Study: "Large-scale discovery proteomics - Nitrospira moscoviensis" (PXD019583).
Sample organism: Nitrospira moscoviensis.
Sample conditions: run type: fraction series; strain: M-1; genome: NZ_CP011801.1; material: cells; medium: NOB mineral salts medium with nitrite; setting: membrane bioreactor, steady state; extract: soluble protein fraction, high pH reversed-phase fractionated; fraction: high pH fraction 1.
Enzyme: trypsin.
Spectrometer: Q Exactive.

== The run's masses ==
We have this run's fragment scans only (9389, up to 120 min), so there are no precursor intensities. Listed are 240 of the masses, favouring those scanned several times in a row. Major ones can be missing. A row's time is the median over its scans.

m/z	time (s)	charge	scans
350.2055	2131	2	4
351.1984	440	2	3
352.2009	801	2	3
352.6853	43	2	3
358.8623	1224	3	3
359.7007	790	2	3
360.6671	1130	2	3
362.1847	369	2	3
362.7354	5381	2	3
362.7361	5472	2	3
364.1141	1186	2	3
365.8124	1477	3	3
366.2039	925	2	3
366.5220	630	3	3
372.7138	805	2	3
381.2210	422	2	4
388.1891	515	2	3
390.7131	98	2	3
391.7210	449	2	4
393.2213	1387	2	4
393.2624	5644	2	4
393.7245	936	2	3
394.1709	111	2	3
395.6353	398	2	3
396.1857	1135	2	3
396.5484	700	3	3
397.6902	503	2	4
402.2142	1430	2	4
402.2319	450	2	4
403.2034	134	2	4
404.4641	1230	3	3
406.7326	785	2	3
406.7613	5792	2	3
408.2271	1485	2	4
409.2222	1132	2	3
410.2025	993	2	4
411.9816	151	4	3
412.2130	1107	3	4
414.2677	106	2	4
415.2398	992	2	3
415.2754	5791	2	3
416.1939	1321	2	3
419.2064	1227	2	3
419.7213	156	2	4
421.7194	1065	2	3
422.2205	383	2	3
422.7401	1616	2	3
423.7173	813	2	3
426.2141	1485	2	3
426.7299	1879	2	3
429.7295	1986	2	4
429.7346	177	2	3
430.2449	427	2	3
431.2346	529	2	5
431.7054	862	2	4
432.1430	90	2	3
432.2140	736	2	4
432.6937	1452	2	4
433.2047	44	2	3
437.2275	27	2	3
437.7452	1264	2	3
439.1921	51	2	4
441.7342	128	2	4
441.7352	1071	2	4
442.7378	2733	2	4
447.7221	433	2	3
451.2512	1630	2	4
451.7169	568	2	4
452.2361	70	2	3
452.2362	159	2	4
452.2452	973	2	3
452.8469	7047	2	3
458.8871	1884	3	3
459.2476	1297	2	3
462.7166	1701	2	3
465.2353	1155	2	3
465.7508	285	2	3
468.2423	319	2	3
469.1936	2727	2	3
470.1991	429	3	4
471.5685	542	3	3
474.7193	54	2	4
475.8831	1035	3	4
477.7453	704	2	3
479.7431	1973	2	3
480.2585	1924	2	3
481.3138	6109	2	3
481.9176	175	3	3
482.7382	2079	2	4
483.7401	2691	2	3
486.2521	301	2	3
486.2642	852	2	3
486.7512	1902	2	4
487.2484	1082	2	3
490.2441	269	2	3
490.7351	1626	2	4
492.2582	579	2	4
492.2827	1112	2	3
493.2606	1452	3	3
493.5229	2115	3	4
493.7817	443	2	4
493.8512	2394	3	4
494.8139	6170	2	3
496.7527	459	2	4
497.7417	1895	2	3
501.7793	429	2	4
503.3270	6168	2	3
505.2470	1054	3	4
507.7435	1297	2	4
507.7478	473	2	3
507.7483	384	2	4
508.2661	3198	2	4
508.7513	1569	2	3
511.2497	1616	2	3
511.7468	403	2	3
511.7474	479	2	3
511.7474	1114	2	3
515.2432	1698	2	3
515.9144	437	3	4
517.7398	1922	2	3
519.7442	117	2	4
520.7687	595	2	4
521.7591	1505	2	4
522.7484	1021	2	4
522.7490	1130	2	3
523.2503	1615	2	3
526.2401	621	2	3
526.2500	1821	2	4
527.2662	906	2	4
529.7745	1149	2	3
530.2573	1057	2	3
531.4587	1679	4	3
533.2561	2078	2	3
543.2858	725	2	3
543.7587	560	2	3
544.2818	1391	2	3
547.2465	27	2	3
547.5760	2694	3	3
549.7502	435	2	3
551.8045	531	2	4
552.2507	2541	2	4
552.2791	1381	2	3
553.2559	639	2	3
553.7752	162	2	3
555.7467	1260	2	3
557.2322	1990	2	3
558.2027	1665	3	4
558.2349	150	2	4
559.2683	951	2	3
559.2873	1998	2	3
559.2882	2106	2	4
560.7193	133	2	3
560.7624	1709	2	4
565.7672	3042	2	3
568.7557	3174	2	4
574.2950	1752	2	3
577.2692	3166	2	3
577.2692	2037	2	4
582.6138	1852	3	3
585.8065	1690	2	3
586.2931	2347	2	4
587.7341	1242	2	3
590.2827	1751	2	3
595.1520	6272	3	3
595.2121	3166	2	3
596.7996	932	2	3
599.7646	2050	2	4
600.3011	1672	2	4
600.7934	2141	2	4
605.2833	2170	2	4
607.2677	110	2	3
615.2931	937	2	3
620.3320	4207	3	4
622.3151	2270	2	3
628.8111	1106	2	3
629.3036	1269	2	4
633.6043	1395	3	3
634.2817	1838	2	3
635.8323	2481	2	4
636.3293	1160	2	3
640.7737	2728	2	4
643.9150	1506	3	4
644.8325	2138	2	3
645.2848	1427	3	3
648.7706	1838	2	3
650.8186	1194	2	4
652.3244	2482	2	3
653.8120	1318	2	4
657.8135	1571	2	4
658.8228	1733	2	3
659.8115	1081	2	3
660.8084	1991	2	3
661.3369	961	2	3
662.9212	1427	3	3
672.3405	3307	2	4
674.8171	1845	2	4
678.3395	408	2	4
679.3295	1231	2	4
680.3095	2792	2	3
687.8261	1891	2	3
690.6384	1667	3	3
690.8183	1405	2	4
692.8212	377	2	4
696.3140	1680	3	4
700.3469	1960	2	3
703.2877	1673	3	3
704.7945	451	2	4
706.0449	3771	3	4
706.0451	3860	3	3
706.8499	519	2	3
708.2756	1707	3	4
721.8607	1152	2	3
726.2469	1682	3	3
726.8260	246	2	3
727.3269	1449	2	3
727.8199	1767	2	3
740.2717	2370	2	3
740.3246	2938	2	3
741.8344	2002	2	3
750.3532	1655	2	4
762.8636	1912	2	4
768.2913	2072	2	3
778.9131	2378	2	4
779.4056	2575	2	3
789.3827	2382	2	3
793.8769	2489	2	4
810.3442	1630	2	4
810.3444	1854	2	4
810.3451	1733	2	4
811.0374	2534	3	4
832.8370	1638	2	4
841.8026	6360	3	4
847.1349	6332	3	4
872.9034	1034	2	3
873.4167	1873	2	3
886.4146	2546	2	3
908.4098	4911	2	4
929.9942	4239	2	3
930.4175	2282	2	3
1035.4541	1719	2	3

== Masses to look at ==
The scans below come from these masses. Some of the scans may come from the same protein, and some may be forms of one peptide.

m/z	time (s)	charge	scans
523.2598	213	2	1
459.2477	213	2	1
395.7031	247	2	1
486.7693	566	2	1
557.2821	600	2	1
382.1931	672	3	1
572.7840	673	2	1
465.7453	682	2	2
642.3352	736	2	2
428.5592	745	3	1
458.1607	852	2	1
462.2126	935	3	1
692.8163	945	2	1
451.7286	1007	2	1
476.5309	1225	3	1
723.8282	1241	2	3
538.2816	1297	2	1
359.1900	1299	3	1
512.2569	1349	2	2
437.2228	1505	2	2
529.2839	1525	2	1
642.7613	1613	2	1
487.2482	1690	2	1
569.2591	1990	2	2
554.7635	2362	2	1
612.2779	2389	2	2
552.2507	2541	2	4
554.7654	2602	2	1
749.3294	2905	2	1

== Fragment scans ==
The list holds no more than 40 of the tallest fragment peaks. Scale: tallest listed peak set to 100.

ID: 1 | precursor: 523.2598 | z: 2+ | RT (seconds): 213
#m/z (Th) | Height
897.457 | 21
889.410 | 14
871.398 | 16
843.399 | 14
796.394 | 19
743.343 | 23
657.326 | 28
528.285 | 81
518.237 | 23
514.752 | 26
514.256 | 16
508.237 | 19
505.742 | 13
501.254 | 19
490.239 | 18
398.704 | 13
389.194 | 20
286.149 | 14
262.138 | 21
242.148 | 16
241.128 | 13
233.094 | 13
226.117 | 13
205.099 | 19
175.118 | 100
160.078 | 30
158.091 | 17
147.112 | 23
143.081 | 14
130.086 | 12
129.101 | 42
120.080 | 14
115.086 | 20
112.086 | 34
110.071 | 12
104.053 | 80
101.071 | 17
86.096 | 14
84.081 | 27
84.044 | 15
Peak identities: 175.118 [y1 +R], 528.285 [y4 +PQQ], 657.326 [y5 +E], 233.094 [b2 +MT], 389.194 [b3 +R], 518.237 [b4 +E], 743.343 [b6 +PQ], 871.398 [b7 +Q], 158.091 [y1-NH3], 286.149 [y2-NH3], 796.394 [y6-NH3], 398.704 [y6-NH3++], 205.099 [a2], 490.239 [a4], 514.256 [parent-H2O++], 514.752 [parent-NH3++], 226.117 [internal-PQ], 84.044 [imm. E-H2O], 101.071 [imm. Q], 104.053 [imm. M], 112.086 [imm. R-NH3]
Rank 1: MTREPQQR - secure
Protein: Methylenetetrahydrofolate reductase (metF, A0A0K2G846)

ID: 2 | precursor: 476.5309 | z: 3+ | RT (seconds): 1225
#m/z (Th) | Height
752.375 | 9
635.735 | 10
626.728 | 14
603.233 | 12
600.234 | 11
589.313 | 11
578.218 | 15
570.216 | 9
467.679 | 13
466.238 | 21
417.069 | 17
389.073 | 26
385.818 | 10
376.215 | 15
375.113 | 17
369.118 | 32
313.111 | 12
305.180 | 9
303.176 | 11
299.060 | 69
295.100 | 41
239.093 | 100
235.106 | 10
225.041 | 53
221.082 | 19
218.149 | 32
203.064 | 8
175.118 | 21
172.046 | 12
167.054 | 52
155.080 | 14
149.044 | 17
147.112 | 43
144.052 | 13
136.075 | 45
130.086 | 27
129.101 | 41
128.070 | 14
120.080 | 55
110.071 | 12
Peak identities: 175.118 [y1 +R], 303.176 [y3 +AG], 466.238 [y4 +Y], 600.234 [y10++], 110.071 [imm. H], 136.075 [imm. Y]
Rank 1: IDTAEQEHYAGR with a calcium ion in place of two protons (+37.947 Da); the site is not settled - uncertain
Protein: Uncharacterized protein (NITMOv2_0252, A0A0K2G6U1), if the peptide is right

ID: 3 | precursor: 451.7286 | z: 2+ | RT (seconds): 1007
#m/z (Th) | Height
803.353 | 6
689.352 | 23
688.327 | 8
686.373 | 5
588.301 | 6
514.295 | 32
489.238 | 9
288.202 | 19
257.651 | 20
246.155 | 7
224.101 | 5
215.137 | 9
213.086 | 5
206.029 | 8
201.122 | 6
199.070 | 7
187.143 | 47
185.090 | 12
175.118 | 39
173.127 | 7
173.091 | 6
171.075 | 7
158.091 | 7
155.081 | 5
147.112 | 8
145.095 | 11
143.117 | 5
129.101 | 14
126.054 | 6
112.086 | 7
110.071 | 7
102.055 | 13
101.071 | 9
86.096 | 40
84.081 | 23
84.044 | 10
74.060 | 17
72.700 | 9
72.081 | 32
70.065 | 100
Peak identities: 175.118 [y1 +R], 288.202 [y2 +L], 514.295 [y4 +PE], 257.651 [y4++], 686.373 [y6 +AT], 158.091 [y1-NH3], 199.070 [b2-H2O], 102.055 [a1], 145.095 [internal-AT-CO], 155.081 [internal-AT-H2O], 173.091 [internal-AT], 70.065 [imm. P], 74.060 [imm. T], 84.044 [imm. E-H2O], 86.096 [imm. L/I], 112.086 [imm. R-NH3]
Rank 1: ESATPELR - probable
Protein: Endonuclease MutS2 (mutS, A0A0K2GA17)

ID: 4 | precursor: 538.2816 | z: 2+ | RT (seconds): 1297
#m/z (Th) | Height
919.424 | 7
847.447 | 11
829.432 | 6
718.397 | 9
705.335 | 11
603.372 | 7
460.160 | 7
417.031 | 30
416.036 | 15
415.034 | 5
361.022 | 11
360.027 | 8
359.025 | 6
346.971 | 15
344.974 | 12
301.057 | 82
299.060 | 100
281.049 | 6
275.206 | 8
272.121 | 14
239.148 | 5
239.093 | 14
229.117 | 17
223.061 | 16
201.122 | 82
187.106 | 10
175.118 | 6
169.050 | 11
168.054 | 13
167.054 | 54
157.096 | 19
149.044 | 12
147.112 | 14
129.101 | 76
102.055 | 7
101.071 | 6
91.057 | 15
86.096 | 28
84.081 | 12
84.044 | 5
Peak identities: 147.112 [y1 +K], 275.206 [y2 +K], 603.372 [y5 +SIQ], 718.397 [y6 +D], 847.447 [y7 +E], 229.117 [b2 +DL], 129.101 [y1-H2O], 829.432 [y7-H2O], 201.122 [a2], 84.044 [imm. E-H2O], 84.081 [imm. K-NH3], 86.096 [imm. L/I], 101.071 [imm. Q], 102.055 [imm. E]
Rank 1: DLEDSIQKK - secure
Protein: Rhodanese domain-containing protein (NITMOv2_1005, A0A0K2GA36)

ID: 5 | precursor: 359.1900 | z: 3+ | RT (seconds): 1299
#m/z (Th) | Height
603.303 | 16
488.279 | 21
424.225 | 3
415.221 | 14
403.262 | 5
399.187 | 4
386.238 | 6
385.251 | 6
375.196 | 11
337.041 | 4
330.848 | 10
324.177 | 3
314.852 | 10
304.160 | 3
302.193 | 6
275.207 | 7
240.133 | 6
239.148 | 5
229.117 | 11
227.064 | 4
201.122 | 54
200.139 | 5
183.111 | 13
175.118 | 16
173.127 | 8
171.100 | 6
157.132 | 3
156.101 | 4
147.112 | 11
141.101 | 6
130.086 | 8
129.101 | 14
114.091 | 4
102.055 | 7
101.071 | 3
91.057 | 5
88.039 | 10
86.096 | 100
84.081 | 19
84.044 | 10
Same neutral mass as scan 4, in a different charge state and at about the same time. Recurring here: scan 4's b2, y1 and y2.
Peak identities: 147.112 [y1 +K], 275.207 [y2 +K], 403.262 [y3 +Q], 302.193 [y5++ +SI], 424.225 [y7++ +ED], 229.117 [b2 +DL], 129.101 [y1-H2O], 130.086 [y1-NH3], 385.251 [y3-H2O], 386.238 [y3-NH3], 415.221 [y7-H2O++], 88.039 [a1], 201.122 [a2], 84.044 [imm. E-H2O], 84.081 [imm. K-NH3], 86.096 [imm. L/I], 101.071 [imm. Q], 102.055 [imm. E]
Rank 1: DLEDSIQKK - secure
Protein: Rhodanese domain-containing protein (NITMOv2_1005, A0A0K2GA36)

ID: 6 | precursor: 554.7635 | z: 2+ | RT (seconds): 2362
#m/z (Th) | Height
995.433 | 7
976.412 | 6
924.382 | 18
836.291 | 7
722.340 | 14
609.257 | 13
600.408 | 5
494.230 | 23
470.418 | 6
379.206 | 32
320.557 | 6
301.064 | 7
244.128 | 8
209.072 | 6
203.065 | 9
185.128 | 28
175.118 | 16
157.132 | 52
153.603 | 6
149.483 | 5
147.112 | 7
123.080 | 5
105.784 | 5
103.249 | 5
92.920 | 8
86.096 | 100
Peak identities: 175.118 [y1 +R], 379.206 [y3 +GF], 494.230 [y4 +N[Deamidated]], 609.257 [y5 +D], 722.340 [y6 +I], 995.433 [y9 +ASD], 185.128 [b2 +LA], 157.132 [a2], 203.065 [internal-SD], 86.096 [imm. L/I]
Rank 1: LASDIDN[Deamidated]GFR - secure
Protein: CHASE3 domain-containing protein (NITMOv2_4532, A0A0K2GJ01)

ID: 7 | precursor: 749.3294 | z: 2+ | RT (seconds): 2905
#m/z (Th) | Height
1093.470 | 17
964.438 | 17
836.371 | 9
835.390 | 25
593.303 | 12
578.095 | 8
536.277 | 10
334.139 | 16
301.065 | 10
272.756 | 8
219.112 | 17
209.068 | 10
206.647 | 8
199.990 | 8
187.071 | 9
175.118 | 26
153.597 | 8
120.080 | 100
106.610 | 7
Peak identities: 175.118 [y1 +R], 536.277 [y4 +FVD], 593.303 [y5 +G], 835.390 [y7 +NQ], 964.438 [y8 +E], 1093.470 [y9 +E], 187.071 [b2 +AD], 334.139 [b3 +F], 219.112 [internal-FA], 120.080 [imm. F]
Rank 1: ADFAEENQGFVDR - secure
Protein: Methyltransferase domain-containing protein (NITMOv2_1081, A0A0K2GAA0)

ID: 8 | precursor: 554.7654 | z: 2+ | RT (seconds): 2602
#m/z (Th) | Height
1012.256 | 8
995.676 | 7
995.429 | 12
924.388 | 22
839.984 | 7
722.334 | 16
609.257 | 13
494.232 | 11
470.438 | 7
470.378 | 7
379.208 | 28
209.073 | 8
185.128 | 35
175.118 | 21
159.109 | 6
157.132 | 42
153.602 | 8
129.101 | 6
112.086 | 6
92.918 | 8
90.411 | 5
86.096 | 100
The same precursor as scan 6, but 4 min later. Shared peaks include scan 6's b2, y1, y3, y4, y5, y6 and y9.
Peak identities: 175.118 [y1 +R], 379.208 [y3 +GF], 494.232 [y4 +N[Deamidated]], 609.257 [y5 +D], 722.334 [y6 +I], 924.388 [y8 +SD], 995.429 [y9 +A], 185.128 [b2 +LA], 157.132 [a2], 86.096 [imm. L/I], 112.086 [imm. R-NH3]
Rank 1: LASDIDN[Deamidated]GFR - secure
Protein: CHASE3 domain-containing protein (NITMOv2_4532, A0A0K2GJ01)

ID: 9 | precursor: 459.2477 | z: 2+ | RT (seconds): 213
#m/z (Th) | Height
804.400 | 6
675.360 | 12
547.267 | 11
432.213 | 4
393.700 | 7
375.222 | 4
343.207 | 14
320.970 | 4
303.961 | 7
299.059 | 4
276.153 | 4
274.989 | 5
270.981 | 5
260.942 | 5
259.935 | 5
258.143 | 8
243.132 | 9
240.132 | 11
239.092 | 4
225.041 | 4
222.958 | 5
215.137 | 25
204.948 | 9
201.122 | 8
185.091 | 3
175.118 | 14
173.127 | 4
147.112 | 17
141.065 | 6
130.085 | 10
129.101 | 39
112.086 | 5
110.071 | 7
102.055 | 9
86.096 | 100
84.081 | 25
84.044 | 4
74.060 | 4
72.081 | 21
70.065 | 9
Peak identities: 147.112 [y1 +K], 276.153 [y2 +E], 375.222 [y3 +V], 547.267 [y5 +GD], 675.360 [y6 +K], 804.400 [y7 +E], 243.132 [b2 +IE], 129.101 [y1-H2O], 130.085 [y1-NH3], 258.143 [y2-H2O], 393.700 [y7-H2O++], 215.137 [a2], 72.081 [imm. V], 84.044 [imm. E-H2O], 84.081 [imm. K-NH3], 86.096 [imm. L/I], 102.055 [imm. E]
Rank 1: IEKGDVEK - secure
Protein: ATP-dependent zinc metalloprotease FtsH (ftsH, A0A0K2GB75)

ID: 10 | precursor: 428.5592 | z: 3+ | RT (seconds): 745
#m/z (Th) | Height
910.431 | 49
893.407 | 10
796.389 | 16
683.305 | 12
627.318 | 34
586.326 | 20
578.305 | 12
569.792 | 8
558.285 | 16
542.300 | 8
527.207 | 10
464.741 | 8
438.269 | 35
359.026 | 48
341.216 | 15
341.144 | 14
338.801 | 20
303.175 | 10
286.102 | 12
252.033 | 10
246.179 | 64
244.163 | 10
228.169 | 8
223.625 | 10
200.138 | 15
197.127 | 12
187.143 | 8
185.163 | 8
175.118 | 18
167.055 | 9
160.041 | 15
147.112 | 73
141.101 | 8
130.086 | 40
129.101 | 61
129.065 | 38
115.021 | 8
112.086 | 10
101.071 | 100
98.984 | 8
Peak identities: 147.112 [y1 +K], 246.179 [y2 +V], 464.741 [y8++], 578.305 [y10++ +NI], 129.065 [b2 +GA], 129.101 [y1-H2O], 130.086 [y1-NH3], 228.169 [y2-H2O], 569.792 [y10-NH3++], 101.071 [a2], 527.207 [internal-PQGED], 112.086 [imm. R-NH3]
Rank 1: GANIRPQGEDVK - probable
Protein: Molybdopterin molybdenumtransferase (moeA, A0A0K2GGH8)

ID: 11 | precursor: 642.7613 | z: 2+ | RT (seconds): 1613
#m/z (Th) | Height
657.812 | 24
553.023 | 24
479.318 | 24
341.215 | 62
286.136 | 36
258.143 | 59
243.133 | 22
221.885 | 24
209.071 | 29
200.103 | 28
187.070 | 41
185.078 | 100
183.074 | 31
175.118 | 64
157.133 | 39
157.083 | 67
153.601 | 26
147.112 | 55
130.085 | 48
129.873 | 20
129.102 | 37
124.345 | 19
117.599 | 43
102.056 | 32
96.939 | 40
Peak identities: none made
Rank 1: unassigned

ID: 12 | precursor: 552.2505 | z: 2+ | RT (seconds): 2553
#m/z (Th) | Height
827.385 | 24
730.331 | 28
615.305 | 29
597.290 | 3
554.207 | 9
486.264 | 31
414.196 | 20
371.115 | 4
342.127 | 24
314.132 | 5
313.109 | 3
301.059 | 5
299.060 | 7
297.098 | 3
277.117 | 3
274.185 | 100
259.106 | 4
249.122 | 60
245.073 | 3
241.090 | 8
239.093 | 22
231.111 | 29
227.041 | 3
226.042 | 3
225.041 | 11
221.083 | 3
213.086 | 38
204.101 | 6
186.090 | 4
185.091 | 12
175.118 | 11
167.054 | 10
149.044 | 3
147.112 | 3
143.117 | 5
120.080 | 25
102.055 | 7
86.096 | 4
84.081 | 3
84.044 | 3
Peak identities: 175.118 [y1 +R], 274.185 [y2 +V], 486.264 [y4 +PD], 615.305 [y5 +E], 730.331 [y6 +D], 827.385 [y7 +P], 414.196 [y7++], 277.117 [b2 +EF], 597.290 [y5-H2O], 259.106 [b2-H2O], 102.055 [a1], 249.122 [a2], 185.091 [internal-PD-CO], 213.086 [internal-PD], 245.073 [internal-DE], 342.127 [internal-PDE], 554.207 [internal-PDEPD], 84.044 [imm. E-H2O], 120.080 [imm. F]
Rank 1: EFPDEPDVR - secure
Protein: Tyrosine--tRNA ligase (tyrS, A0A0K2GCB0)

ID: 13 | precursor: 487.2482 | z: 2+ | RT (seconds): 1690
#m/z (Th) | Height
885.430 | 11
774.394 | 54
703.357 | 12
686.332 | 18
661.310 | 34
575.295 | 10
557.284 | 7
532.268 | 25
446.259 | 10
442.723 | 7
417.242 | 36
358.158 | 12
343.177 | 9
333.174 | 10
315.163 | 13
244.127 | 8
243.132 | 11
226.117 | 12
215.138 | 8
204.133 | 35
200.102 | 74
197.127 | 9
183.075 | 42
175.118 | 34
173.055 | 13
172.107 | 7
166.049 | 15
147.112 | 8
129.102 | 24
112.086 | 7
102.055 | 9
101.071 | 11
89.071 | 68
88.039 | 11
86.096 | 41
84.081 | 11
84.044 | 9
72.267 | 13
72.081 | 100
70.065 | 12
Peak identities: 175.118 [y1 +R], 417.242 [y3 +IE], 532.268 [y4 +D], 661.310 [y5 +E], 774.394 [y6 +L], 200.102 [b2 +AQ], 885.430 [y7-NH3], 442.723 [y7-H2O++], 183.075 [b2-NH3], 172.107 [a2], 215.138 [internal-LE-CO], 243.132 [internal-LE], 358.158 [internal-LED], 84.044 [imm. E-H2O], 86.096 [imm. L/I], 88.039 [imm. D], 101.071 [imm. Q], 102.055 [imm. E], 112.086 [imm. R-NH3]
Rank 1: AQLEDIER - secure
Protein: Endonuclease MutS2 (mutS, A0A0K2GA17)
Looks chimeric with: DGVQELEGK [z=2] - 147.112 [y1], 173.055 [b2], 204.133 [y2], 333.174 [y3], 446.259 [y4], 575.295 [y5], 703.357 [y6]

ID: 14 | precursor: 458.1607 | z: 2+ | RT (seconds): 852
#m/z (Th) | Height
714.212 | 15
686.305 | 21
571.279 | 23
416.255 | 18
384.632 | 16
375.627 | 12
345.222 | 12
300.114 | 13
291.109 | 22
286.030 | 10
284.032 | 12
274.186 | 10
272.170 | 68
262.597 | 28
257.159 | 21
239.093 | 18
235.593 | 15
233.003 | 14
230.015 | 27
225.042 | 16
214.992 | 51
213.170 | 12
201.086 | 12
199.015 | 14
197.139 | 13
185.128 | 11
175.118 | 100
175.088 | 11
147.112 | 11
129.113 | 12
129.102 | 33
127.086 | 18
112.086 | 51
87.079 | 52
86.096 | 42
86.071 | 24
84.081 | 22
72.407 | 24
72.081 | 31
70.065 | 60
Peak identities: none made
Rank 1: unidentified

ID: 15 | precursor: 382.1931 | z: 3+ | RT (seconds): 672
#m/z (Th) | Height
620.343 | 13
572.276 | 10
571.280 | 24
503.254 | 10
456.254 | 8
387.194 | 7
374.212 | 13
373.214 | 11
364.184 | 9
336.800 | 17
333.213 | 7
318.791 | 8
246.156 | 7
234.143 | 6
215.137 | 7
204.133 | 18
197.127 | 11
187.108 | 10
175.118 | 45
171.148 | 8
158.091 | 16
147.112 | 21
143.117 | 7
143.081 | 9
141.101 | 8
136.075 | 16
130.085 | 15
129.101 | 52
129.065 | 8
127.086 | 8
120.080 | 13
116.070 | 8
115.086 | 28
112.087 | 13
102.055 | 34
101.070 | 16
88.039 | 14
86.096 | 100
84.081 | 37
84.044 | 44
Peak identities: 175.118 [y1 +R], 246.156 [y2 +A], 374.212 [y3 +Q], 503.254 [y4 +E], 456.254 [b4], 571.280 [b5 +D], 158.091 [y1-NH3], 127.086 [b2-NH3++], 84.044 [imm. E-H2O], 86.096 [imm. L/I], 88.039 [imm. D], 101.070 [imm. Q], 102.055 [imm. E], 112.087 [imm. R-NH3]
Rank 1: RLADDAEQAR - secure
Protein: Endonuclease MutS2 (mutS, A0A0K2GA17)

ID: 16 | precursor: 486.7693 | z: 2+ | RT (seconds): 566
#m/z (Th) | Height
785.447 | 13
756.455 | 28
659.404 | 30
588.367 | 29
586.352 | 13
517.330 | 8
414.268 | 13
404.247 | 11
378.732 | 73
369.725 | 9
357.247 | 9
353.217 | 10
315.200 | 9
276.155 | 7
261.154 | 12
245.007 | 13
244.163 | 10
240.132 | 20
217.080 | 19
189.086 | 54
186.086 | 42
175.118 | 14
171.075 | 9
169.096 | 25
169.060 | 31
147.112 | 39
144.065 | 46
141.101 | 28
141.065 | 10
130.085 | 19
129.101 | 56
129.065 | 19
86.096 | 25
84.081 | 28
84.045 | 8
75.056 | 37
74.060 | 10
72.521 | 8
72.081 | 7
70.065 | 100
Peak identities: 147.112 [y1 +K], 276.155 [y2 +E], 404.247 [y3 +K], 517.330 [y4 +L], 588.367 [y5 +A], 659.404 [y6 +A], 756.455 [y7 +P], 378.732 [y7++], 217.080 [b2 +DT], 129.101 [y1-H2O], 130.085 [y1-NH3], 369.725 [y7-H2O++], 189.086 [a2], 141.101 [internal-PA-CO], 169.096 [internal-PA], 240.132 [internal-PAA], 353.217 [internal-PAAL], 70.065 [imm. P], 74.060 [imm. T], 84.045 [imm. E-H2O], 84.081 [imm. K-NH3], 86.096 [imm. L/I]
Rank 1: DTPAALKEK - secure
Protein: Molybdopterin molybdenumtransferase (moeA, A0A0K2GGH8)
Looks chimeric with: GQAQTAGPIK [z=2] - 186.086 [b2], 357.247 [y3], 414.268 [y4], 586.352 [y6], 785.447 [y8]

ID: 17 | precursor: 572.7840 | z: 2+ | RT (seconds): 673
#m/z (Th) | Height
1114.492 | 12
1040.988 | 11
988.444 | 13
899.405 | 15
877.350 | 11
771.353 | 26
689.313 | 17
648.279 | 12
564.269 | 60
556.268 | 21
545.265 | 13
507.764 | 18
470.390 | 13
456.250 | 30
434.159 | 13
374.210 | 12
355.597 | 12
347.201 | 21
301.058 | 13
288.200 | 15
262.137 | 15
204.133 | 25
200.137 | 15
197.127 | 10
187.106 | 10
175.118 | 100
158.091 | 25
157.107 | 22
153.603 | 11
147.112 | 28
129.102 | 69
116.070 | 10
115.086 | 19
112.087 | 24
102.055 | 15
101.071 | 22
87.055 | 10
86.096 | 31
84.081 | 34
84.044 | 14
The same neutral mass as scan 15, in a different charge state and at about the same time. The peaks in common include scan 15's b4, y1 and y3.
Peak identities: 175.118 [y1 +R], 374.210 [y3 +QA], 689.313 [y6 +DAE], 456.250 [b4], 771.353 [b7 +DAE], 899.405 [b8 +Q], 157.107 [y1-H2O], 158.091 [y1-NH3], 564.269 [parent-NH3++], 84.044 [imm. E-H2O], 86.096 [imm. L/I], 101.071 [imm. Q], 102.055 [imm. E], 112.087 [imm. R-NH3]
Rank 1: RLADDAEQAR - probable
Protein: Endonuclease MutS2 (mutS, A0A0K2GA17)

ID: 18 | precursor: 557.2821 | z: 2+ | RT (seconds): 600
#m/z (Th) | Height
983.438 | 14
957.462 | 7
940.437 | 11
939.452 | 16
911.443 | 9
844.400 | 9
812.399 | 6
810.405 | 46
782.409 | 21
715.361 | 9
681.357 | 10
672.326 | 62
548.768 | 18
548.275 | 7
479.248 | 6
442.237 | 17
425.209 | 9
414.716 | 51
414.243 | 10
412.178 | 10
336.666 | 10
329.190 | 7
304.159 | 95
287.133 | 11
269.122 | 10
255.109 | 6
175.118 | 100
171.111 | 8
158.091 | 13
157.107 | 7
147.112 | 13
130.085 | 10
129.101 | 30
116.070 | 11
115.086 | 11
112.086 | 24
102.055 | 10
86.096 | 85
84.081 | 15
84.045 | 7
Peak identities: 175.118 [y1 +R], 304.159 [y2 +E], 672.326 [y6], 336.666 [y6++], 414.716 [y7++ +R], 171.111 [b2 +LG], 442.237 [b4 +DR], 681.357 [b7 +PAA], 810.405 [b8 +E], 939.452 [b9 +E], 157.107 [y1-H2O], 158.091 [y1-NH3], 287.133 [y2-NH3], 983.438 [y9-NH3], 425.209 [b4-NH3], 414.243 [a4], 782.409 [a8], 548.275 [parent-H2O++], 548.768 [parent-NH3++], 84.045 [imm. E-H2O], 86.096 [imm. L/I], 102.055 [imm. E], 112.086 [imm. R-NH3]
Rank 1: LGDRPAAEER - secure
Protein: Uncharacterized protein (NITMOv2_0478, A0A0K2G7U1)

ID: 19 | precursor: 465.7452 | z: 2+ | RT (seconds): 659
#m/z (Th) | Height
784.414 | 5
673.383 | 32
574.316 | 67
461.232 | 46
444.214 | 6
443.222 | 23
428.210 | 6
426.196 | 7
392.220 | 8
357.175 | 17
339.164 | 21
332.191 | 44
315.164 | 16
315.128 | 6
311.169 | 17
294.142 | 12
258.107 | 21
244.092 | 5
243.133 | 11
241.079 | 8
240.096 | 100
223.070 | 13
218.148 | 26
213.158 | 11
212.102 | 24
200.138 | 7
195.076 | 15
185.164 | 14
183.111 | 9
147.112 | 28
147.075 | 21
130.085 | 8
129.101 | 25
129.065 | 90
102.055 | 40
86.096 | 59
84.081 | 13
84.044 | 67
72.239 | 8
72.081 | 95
Peak identities: 147.112 [y1 +K], 218.148 [y2 +A], 332.191 [y3 +N], 461.232 [y4 +E], 574.316 [y5 +L], 673.383 [y6 +V], 258.107 [b2 +EQ], 357.175 [b3 +V], 129.101 [y1-H2O], 130.085 [y1-NH3], 200.138 [y2-H2O], 315.164 [y3-NH3], 443.222 [y4-H2O], 784.414 [y7-NH3], 392.220 [y7-H2O++], 240.096 [b2-H2O], 241.079 [b2-NH3], 339.164 [b3-H2O], 102.055 [a1], 185.164 [internal-VL-CO], 213.158 [internal-VL], 243.133 [internal-LE], 244.092 [internal-EN], 315.128 [internal-ENA], 428.210 [internal-LENA], 72.081 [imm. V], 84.044 [imm. E-H2O], 84.081 [imm. K-NH3], 86.096 [imm. L/I]
Rank 1: EQVLENAK - secure
Protein: Tyrosine--tRNA ligase (tyrS, A0A0K2GCB0)

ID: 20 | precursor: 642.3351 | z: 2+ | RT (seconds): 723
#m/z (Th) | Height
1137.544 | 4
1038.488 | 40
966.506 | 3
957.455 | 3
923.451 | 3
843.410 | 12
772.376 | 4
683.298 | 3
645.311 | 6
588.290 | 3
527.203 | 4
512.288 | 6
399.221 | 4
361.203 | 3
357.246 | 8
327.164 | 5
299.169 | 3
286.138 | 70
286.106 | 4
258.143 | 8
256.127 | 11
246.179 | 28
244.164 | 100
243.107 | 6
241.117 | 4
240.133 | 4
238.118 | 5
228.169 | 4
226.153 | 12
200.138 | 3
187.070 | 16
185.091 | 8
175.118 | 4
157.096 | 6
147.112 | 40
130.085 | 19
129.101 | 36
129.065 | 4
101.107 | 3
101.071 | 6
Same neutral mass as scan 10, in a different charge state and at about the same time. Recurring here: scan 10's b2, y1 and y2.
Peak identities: 147.112 [y1 +K], 246.179 [y2 +V], 361.203 [y3 +D], 772.376 [y7], 129.065 [b2 +GA], 243.107 [b3 +N], 512.288 [b5 +IR], 923.451 [b9], 1038.488 [b10 +D], 1137.544 [b11 +V], 129.101 [y1-H2O], 130.085 [y1-NH3], 228.169 [y2-H2O], 101.071 [a2], 299.169 [internal-ANI], 527.203 [internal-PQGED], 101.107 [imm. K]
Rank 1: GANIRPQGEDVK - secure
Protein: Molybdopterin molybdenumtransferase (moeA, A0A0K2GGH8)

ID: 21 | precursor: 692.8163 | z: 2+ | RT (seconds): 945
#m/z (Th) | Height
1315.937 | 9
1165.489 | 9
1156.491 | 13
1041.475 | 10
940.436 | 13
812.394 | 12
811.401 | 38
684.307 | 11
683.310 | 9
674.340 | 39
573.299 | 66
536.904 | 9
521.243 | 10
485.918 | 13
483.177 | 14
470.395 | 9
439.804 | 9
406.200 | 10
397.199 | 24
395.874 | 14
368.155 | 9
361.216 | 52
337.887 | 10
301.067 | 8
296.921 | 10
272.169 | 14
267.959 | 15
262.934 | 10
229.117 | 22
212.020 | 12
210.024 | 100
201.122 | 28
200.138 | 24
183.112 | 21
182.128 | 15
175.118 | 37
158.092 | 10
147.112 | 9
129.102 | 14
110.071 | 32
Peak identities: 175.118 [y1 +R], 361.216 [y3 +SV], 573.299 [y5 +PD], 674.340 [y6 +T], 811.401 [y7 +H], 406.200 [y7++], 940.436 [y8 +E], 1041.475 [y9 +T], 521.243 [y9++], 1156.491 [y10 +D], 229.117 [b2 +VE], 158.092 [y1-NH3], 397.199 [y7-H2O++], 201.122 [a2], 684.307 [parent-NH3++], 368.155 [internal-TEH], 483.177 [internal-DTEH], 110.071 [imm. H]
Rank 1: VEDTEHTPDSVR - secure
Protein: Molybdopterin molybdenumtransferase (moeA, A0A0K2GGH8)

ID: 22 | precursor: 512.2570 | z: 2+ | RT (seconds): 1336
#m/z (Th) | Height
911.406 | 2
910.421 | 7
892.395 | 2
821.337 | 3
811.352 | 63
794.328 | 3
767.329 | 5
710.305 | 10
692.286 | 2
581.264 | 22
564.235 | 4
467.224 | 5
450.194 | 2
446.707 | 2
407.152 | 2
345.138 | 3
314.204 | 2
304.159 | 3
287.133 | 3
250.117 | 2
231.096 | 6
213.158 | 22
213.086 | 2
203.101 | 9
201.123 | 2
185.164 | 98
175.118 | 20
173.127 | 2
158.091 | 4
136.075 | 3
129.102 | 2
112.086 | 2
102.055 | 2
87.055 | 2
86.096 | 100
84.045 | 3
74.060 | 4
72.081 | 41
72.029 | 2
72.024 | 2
Peak identities: 175.118 [y1 +R], 304.159 [y2 +E], 467.224 [y3 +Y], 581.264 [y4 +N], 710.305 [y5 +E], 811.352 [y6 +T], 910.421 [y7 +V], 213.158 [b2 +LV], 314.204 [b3 +T], 158.091 [y1-NH3], 287.133 [y2-NH3], 450.194 [y3-NH3], 564.235 [y4-NH3], 794.328 [y6-NH3], 446.707 [y7-H2O++], 185.164 [a2], 173.127 [internal-VT-CO], 201.123 [internal-VT], 203.101 [internal-TE-CO], 213.086 [internal-TE-H2O], 231.096 [internal-TE], 345.138 [internal-TEN], 407.152 [internal-ENY], 72.081 [imm. V], 74.060 [imm. T], 84.045 [imm. E-H2O], 86.096 [imm. L/I], 87.055 [imm. N], 102.055 [imm. E], 112.086 [imm. R-NH3], 136.075 [imm. Y]
Rank 1: LVTENYER - secure
Protein: ATP-dependent zinc metalloprotease FtsH (ftsH, A0A0K2GB75)

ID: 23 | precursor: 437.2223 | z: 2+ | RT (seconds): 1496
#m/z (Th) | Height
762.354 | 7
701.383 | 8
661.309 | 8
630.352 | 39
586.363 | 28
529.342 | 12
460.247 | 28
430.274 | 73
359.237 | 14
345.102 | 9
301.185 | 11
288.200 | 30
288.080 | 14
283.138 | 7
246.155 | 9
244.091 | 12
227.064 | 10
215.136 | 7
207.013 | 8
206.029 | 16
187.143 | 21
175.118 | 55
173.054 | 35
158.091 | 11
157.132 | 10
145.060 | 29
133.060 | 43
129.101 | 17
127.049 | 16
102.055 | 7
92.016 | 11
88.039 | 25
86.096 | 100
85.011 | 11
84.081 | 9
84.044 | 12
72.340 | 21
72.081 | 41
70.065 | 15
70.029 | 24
Peak identities: 175.118 [y1 +R], 246.155 [y2 +A], 359.237 [y3 +L], 430.274 [y4 +A], 529.342 [y5 +V], 586.363 [y6 +G], 701.383 [y7 +D], 173.054 [b2 +N[Deamidated]G], 288.080 [b3 +D], 345.102 [b4 +G], 158.091 [y1-NH3], 88.039 [a1], 145.060 [a2], 72.081 [imm. V], 86.096 [imm. L/I]
Rank 1: N[Deamidated]GDGVALAR - secure
Protein: CHASE3 domain-containing protein (NITMOv2_4532, A0A0K2GJ01)

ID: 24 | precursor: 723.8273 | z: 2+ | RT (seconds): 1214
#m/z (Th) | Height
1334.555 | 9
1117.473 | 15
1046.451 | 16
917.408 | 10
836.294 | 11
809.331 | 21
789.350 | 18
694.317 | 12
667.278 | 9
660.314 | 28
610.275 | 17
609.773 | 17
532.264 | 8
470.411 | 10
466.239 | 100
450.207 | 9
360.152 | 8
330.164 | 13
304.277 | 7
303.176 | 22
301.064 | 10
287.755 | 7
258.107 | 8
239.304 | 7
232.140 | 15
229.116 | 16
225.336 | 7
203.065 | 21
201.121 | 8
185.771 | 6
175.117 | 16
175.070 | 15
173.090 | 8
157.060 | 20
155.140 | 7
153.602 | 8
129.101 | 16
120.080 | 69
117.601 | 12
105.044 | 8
Peak identities: 175.117 [y1 +R], 232.140 [y2 +G], 303.176 [y3 +A], 466.239 [y4 +Y], 660.314 [y5 +H[Carbamidomethyl]], 789.350 [y6 +E], 917.408 [y7 +Q], 1046.451 [y8 +E], 1117.473 [y9 +A], 609.773 [y10++ +T], 667.278 [y11++ +D], 229.116 [b2 +ID], 330.164 [b3 +T], 450.207 [y7-H2O++], 201.121 [a2], 173.090 [internal-TA], 258.107 [internal-EQ], 610.275 [y10++ iso1]
Rank 1: IDTAEQEH[Carbamidomethyl]YAGR - favoured
Protein: Uncharacterized protein (NITMOv2_0252, A0A0K2G6U1), if the peptide is right

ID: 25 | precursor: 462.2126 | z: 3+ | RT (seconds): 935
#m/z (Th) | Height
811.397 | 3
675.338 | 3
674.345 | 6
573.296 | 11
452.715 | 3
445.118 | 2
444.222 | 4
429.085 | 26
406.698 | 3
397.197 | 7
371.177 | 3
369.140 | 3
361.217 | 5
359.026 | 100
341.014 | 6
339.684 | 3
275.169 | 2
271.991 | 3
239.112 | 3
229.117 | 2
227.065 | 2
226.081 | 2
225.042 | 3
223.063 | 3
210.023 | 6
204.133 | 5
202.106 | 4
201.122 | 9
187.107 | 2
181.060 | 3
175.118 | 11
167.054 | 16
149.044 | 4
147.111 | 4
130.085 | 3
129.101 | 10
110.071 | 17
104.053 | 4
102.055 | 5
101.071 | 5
The same neutral mass as scan 21, at another charge and at about the same time. Shared peaks include scan 21's b2, y1, y3, y5, y6 and y7.
Peak identities: 175.118 [y1 +R], 361.217 [y3 +SV], 573.296 [y5 +PD], 674.345 [y6 +T], 811.397 [y7 +H], 229.117 [b2 +VE], 397.197 [y7-H2O++], 201.122 [a2], 102.055 [imm. E], 110.071 [imm. H]
Rank 1: VEDTEHTPDSVR - secure
Protein: Molybdopterin molybdenumtransferase (moeA, A0A0K2GGH8)

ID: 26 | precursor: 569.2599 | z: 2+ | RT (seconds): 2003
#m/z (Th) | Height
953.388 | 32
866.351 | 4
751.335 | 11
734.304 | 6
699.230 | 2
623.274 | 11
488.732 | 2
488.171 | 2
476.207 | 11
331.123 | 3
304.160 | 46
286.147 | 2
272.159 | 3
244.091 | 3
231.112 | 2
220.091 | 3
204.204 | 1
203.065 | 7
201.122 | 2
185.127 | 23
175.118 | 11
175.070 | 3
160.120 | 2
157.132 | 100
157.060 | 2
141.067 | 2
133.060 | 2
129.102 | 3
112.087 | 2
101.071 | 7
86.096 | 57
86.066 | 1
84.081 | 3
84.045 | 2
Peak identities: 175.118 [y1 +R], 304.160 [y2 +E], 476.207 [y4 +GD], 623.274 [y5 +F], 751.335 [y6 +Q], 866.351 [y7 +D], 953.388 [y8 +S], 185.127 [b2 +AI], 272.159 [b3 +S], 286.147 [y2-H2O], 734.304 [y6-NH3], 157.132 [a2], 175.070 [internal-SD-CO], 201.122 [internal-IS], 203.065 [internal-SD], 244.091 [internal-DQ], 331.123 [internal-SDQ], 84.045 [imm. E-H2O], 86.096 [imm. L/I], 101.071 [imm. Q], 112.087 [imm. R-NH3]
Rank 1: AISDQFGDER - secure
Protein: Ribonuclease (rnhC, A0A0K2G8L7)

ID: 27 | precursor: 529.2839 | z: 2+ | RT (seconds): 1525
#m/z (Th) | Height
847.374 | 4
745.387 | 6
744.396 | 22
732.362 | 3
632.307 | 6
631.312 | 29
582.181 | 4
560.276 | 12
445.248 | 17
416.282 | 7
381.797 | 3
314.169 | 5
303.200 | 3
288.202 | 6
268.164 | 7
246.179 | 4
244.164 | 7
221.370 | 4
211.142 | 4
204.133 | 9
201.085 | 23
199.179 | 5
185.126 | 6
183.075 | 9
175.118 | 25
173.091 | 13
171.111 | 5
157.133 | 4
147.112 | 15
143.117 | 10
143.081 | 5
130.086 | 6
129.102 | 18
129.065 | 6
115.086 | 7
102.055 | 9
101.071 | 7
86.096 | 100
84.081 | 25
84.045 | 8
Peak identities: 175.118 [y1 +R], 445.248 [y4 +QAA], 560.276 [y5 +D], 631.312 [y6 +A], 744.396 [y7 +L], 201.085 [b2 +EA], 314.169 [b3 +I], 183.075 [b2-H2O], 102.055 [a1], 173.091 [a2], 115.086 [internal-AA-CO], 143.081 [internal-AA], 157.133 [internal-AI-CO], 185.126 [internal-AI], 84.045 [imm. E-H2O], 86.096 [imm. L/I], 101.071 [imm. Q]
Rank 1: EAILADQAAR - secure
Protein: NFACT RNA-binding domain-containing protein (NITMOv2_3667, A0A0K2GGU2)

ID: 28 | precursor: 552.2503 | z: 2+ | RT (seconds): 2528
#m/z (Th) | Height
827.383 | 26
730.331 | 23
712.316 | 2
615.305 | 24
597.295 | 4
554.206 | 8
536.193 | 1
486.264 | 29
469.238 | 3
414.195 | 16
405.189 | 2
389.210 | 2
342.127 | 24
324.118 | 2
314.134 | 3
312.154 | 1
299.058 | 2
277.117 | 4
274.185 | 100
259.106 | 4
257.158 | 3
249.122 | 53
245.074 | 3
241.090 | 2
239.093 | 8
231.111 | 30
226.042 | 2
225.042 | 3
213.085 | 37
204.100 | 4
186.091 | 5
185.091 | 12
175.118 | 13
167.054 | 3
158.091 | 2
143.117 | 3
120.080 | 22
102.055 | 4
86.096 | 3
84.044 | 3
Same precursor as scan 12 and at about the same time. The peaks in common include that scan's b2, y1, y2, y4, y5, y6, y7 and y7++.
Peak identities: 175.118 [y1 +R], 274.185 [y2 +V], 389.210 [y3 +D], 486.264 [y4 +P], 615.305 [y5 +E], 730.331 [y6 +D], 827.383 [y7 +P], 414.195 [y7++], 277.117 [b2 +EF], 158.091 [y1-NH3], 257.158 [y2-NH3], 469.238 [y4-NH3], 597.295 [y5-H2O], 712.316 [y6-H2O], 405.189 [y7-H2O++], 259.106 [b2-H2O], 102.055 [a1], 249.122 [a2], 185.091 [internal-PD-CO], 213.085 [internal-PD], 245.074 [internal-DE], 312.154 [internal-PDV], 324.118 [internal-PDE-H2O], 342.127 [internal-PDE], 554.206 [internal-PDEPD], 84.044 [imm. E-H2O], 120.080 [imm. F]
Rank 1: EFPDEPDVR - secure
Protein: Tyrosine--tRNA ligase (tyrS, A0A0K2GCB0)

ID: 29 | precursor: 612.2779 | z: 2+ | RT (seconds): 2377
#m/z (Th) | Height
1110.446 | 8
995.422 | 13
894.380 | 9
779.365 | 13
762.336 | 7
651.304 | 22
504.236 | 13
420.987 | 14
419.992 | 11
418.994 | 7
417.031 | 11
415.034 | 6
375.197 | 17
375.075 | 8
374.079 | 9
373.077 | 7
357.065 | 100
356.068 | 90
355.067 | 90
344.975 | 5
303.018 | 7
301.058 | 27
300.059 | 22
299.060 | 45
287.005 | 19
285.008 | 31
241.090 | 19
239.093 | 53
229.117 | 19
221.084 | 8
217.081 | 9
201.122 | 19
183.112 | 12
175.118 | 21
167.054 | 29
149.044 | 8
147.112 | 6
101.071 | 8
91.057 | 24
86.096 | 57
Peak identities: 175.118 [y1 +R], 375.197 [y3 +AE], 504.236 [y4 +E], 651.304 [y5 +F], 779.365 [y6 +Q], 229.117 [b2 +LD], 762.336 [y6-NH3], 201.122 [a2], 86.096 [imm. L/I], 101.071 [imm. Q]
Rank 1: LDTDQFEAER - secure
Protein: RND efflux system, outer membrane factor lipoprotein (ttgC, A0A0K2G6B8)

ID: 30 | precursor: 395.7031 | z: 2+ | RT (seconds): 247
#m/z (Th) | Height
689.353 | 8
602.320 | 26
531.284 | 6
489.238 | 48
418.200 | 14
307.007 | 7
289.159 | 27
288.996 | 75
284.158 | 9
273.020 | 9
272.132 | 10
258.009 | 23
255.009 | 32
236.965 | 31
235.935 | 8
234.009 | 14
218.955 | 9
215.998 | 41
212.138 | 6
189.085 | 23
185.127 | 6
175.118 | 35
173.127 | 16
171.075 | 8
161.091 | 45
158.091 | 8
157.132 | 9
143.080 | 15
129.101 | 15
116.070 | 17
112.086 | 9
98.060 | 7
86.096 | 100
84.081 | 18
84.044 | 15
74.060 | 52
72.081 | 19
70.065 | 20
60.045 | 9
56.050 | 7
Peak identities: 175.118 [y1 +R], 289.159 [y2 +N], 418.200 [y3 +E], 489.238 [y4 +A], 602.320 [y5 +L], 689.353 [y6 +S], 189.085 [b2 +TS], 158.091 [y1-NH3], 272.132 [y2-NH3], 171.075 [b2-H2O], 284.158 [b3-H2O], 74.060 [a1], 161.091 [a2], 157.132 [internal-LA-CO], 185.127 [internal-LA], 60.045 [imm. S], 84.044 [imm. E-H2O], 86.096 [imm. L/I], 112.086 [imm. R-NH3]
Rank 1: TSLAENR - secure
Protein: RND efflux system, outer membrane factor lipoprotein (ttgC, A0A0K2G6B8)

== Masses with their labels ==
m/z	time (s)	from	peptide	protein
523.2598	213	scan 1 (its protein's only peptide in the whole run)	MTREPQQR	metF (rests on one peptide)
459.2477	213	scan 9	IEKGDVEK	ftsH
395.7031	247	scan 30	TSLAENR	ttgC
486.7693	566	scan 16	DTPAALKEK	moeA
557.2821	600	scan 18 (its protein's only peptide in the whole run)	LGDRPAAEER	Uncharacterized protein (A0A0K2G7U1) (rests on one peptide)
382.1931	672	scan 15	RLADDAEQAR	mutS
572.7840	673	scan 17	RLADDAEQAR	mutS
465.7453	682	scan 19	EQVLENAK	tyrS
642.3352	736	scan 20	GANIRPQGEDVK	moeA
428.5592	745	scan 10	GANIRPQGEDVK	moeA
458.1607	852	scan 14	unassigned	-
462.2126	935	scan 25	VEDTEHTPDSVR	moeA
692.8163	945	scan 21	VEDTEHTPDSVR	moeA
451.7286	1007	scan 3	ESATPELR	mutS
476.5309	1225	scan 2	IDTAEQEHYAGR plus a calcium ion in place of two protons (+37.947 Da), site not determined (only a guess)	Uncharacterized protein (A0A0K2G6U1), if the peptide is right
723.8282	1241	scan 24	IDTAEQEH[Carbamidomethyl]YAGR (uncertain)	Uncharacterized protein (A0A0K2G6U1), if the peptide is right
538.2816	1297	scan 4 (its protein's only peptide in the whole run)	DLEDSIQKK	Rhodanese domain-containing protein (A0A0K2GA36) (rests on one peptide)
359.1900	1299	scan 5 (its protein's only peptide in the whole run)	DLEDSIQKK	Rhodanese domain-containing protein (A0A0K2GA36) (rests on one peptide)
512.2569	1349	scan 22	LVTENYER	ftsH
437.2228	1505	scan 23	N[Deamidated]GDGVALAR	CHASE3 domain-containing protein (A0A0K2GJ01)
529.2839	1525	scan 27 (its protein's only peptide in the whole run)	EAILADQAAR	NFACT RNA-binding domain-containing protein (A0A0K2GGU2) (rests on one peptide)
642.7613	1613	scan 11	unassigned	-
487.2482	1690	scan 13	AQLEDIER	mutS
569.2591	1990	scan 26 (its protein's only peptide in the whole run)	AISDQFGDER	rnhC (rests on one peptide)
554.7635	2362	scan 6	LASDIDN[Deamidated]GFR	CHASE3 domain-containing protein (A0A0K2GJ01)
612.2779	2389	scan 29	LDTDQFEAER	ttgC
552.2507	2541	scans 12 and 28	EFPDEPDVR	tyrS
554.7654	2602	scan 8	LASDIDN[Deamidated]GFR	CHASE3 domain-containing protein (A0A0K2GJ01)
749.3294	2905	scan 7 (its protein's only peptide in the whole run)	ADFAEENQGFVDR	Methyltransferase domain-containing protein (A0A0K2GAA0) (rests on one peptide)

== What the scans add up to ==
- Scans 3, 13, 15 and 17: 3 peptides of Endonuclease MutS2 (mutS, A0A0K2GA17). These scans cover residues 158-165, 554-563 and 581-588 of its 809 residues.
- Scans 6, 8 and 23: 2 peptides of CHASE3 domain-containing protein (NITMOv2_4532, A0A0K2GJ01). These scans cover residues 59-68 and 145-153 of its 213 residues.
- Scans 9 and 22: 2 peptides of ATP-dependent zinc metalloprotease FtsH (ftsH, A0A0K2GB75). These scans cover residues 45-52 and 552-559 of its 603 residues.
- Scans 10, 16, 20, 21 and 25: 3 peptides of Molybdopterin molybdenumtransferase (moeA, A0A0K2GGH8). These scans cover residues 122-133, 141-152 and 236-244 of its 432 residues.
- Scans 12, 19 and 28: 2 peptides of Tyrosine--tRNA ligase (tyrS, A0A0K2GCB0). These scans cover residues 99-106 and 316-324 of its 403 residues.
- Scans 29 and 30: 2 peptides of RND efflux system, outer membrane factor lipoprotein (ttgC, A0A0K2G6B8). These scans cover residues 72-78 and 219-228 of its 478 residues.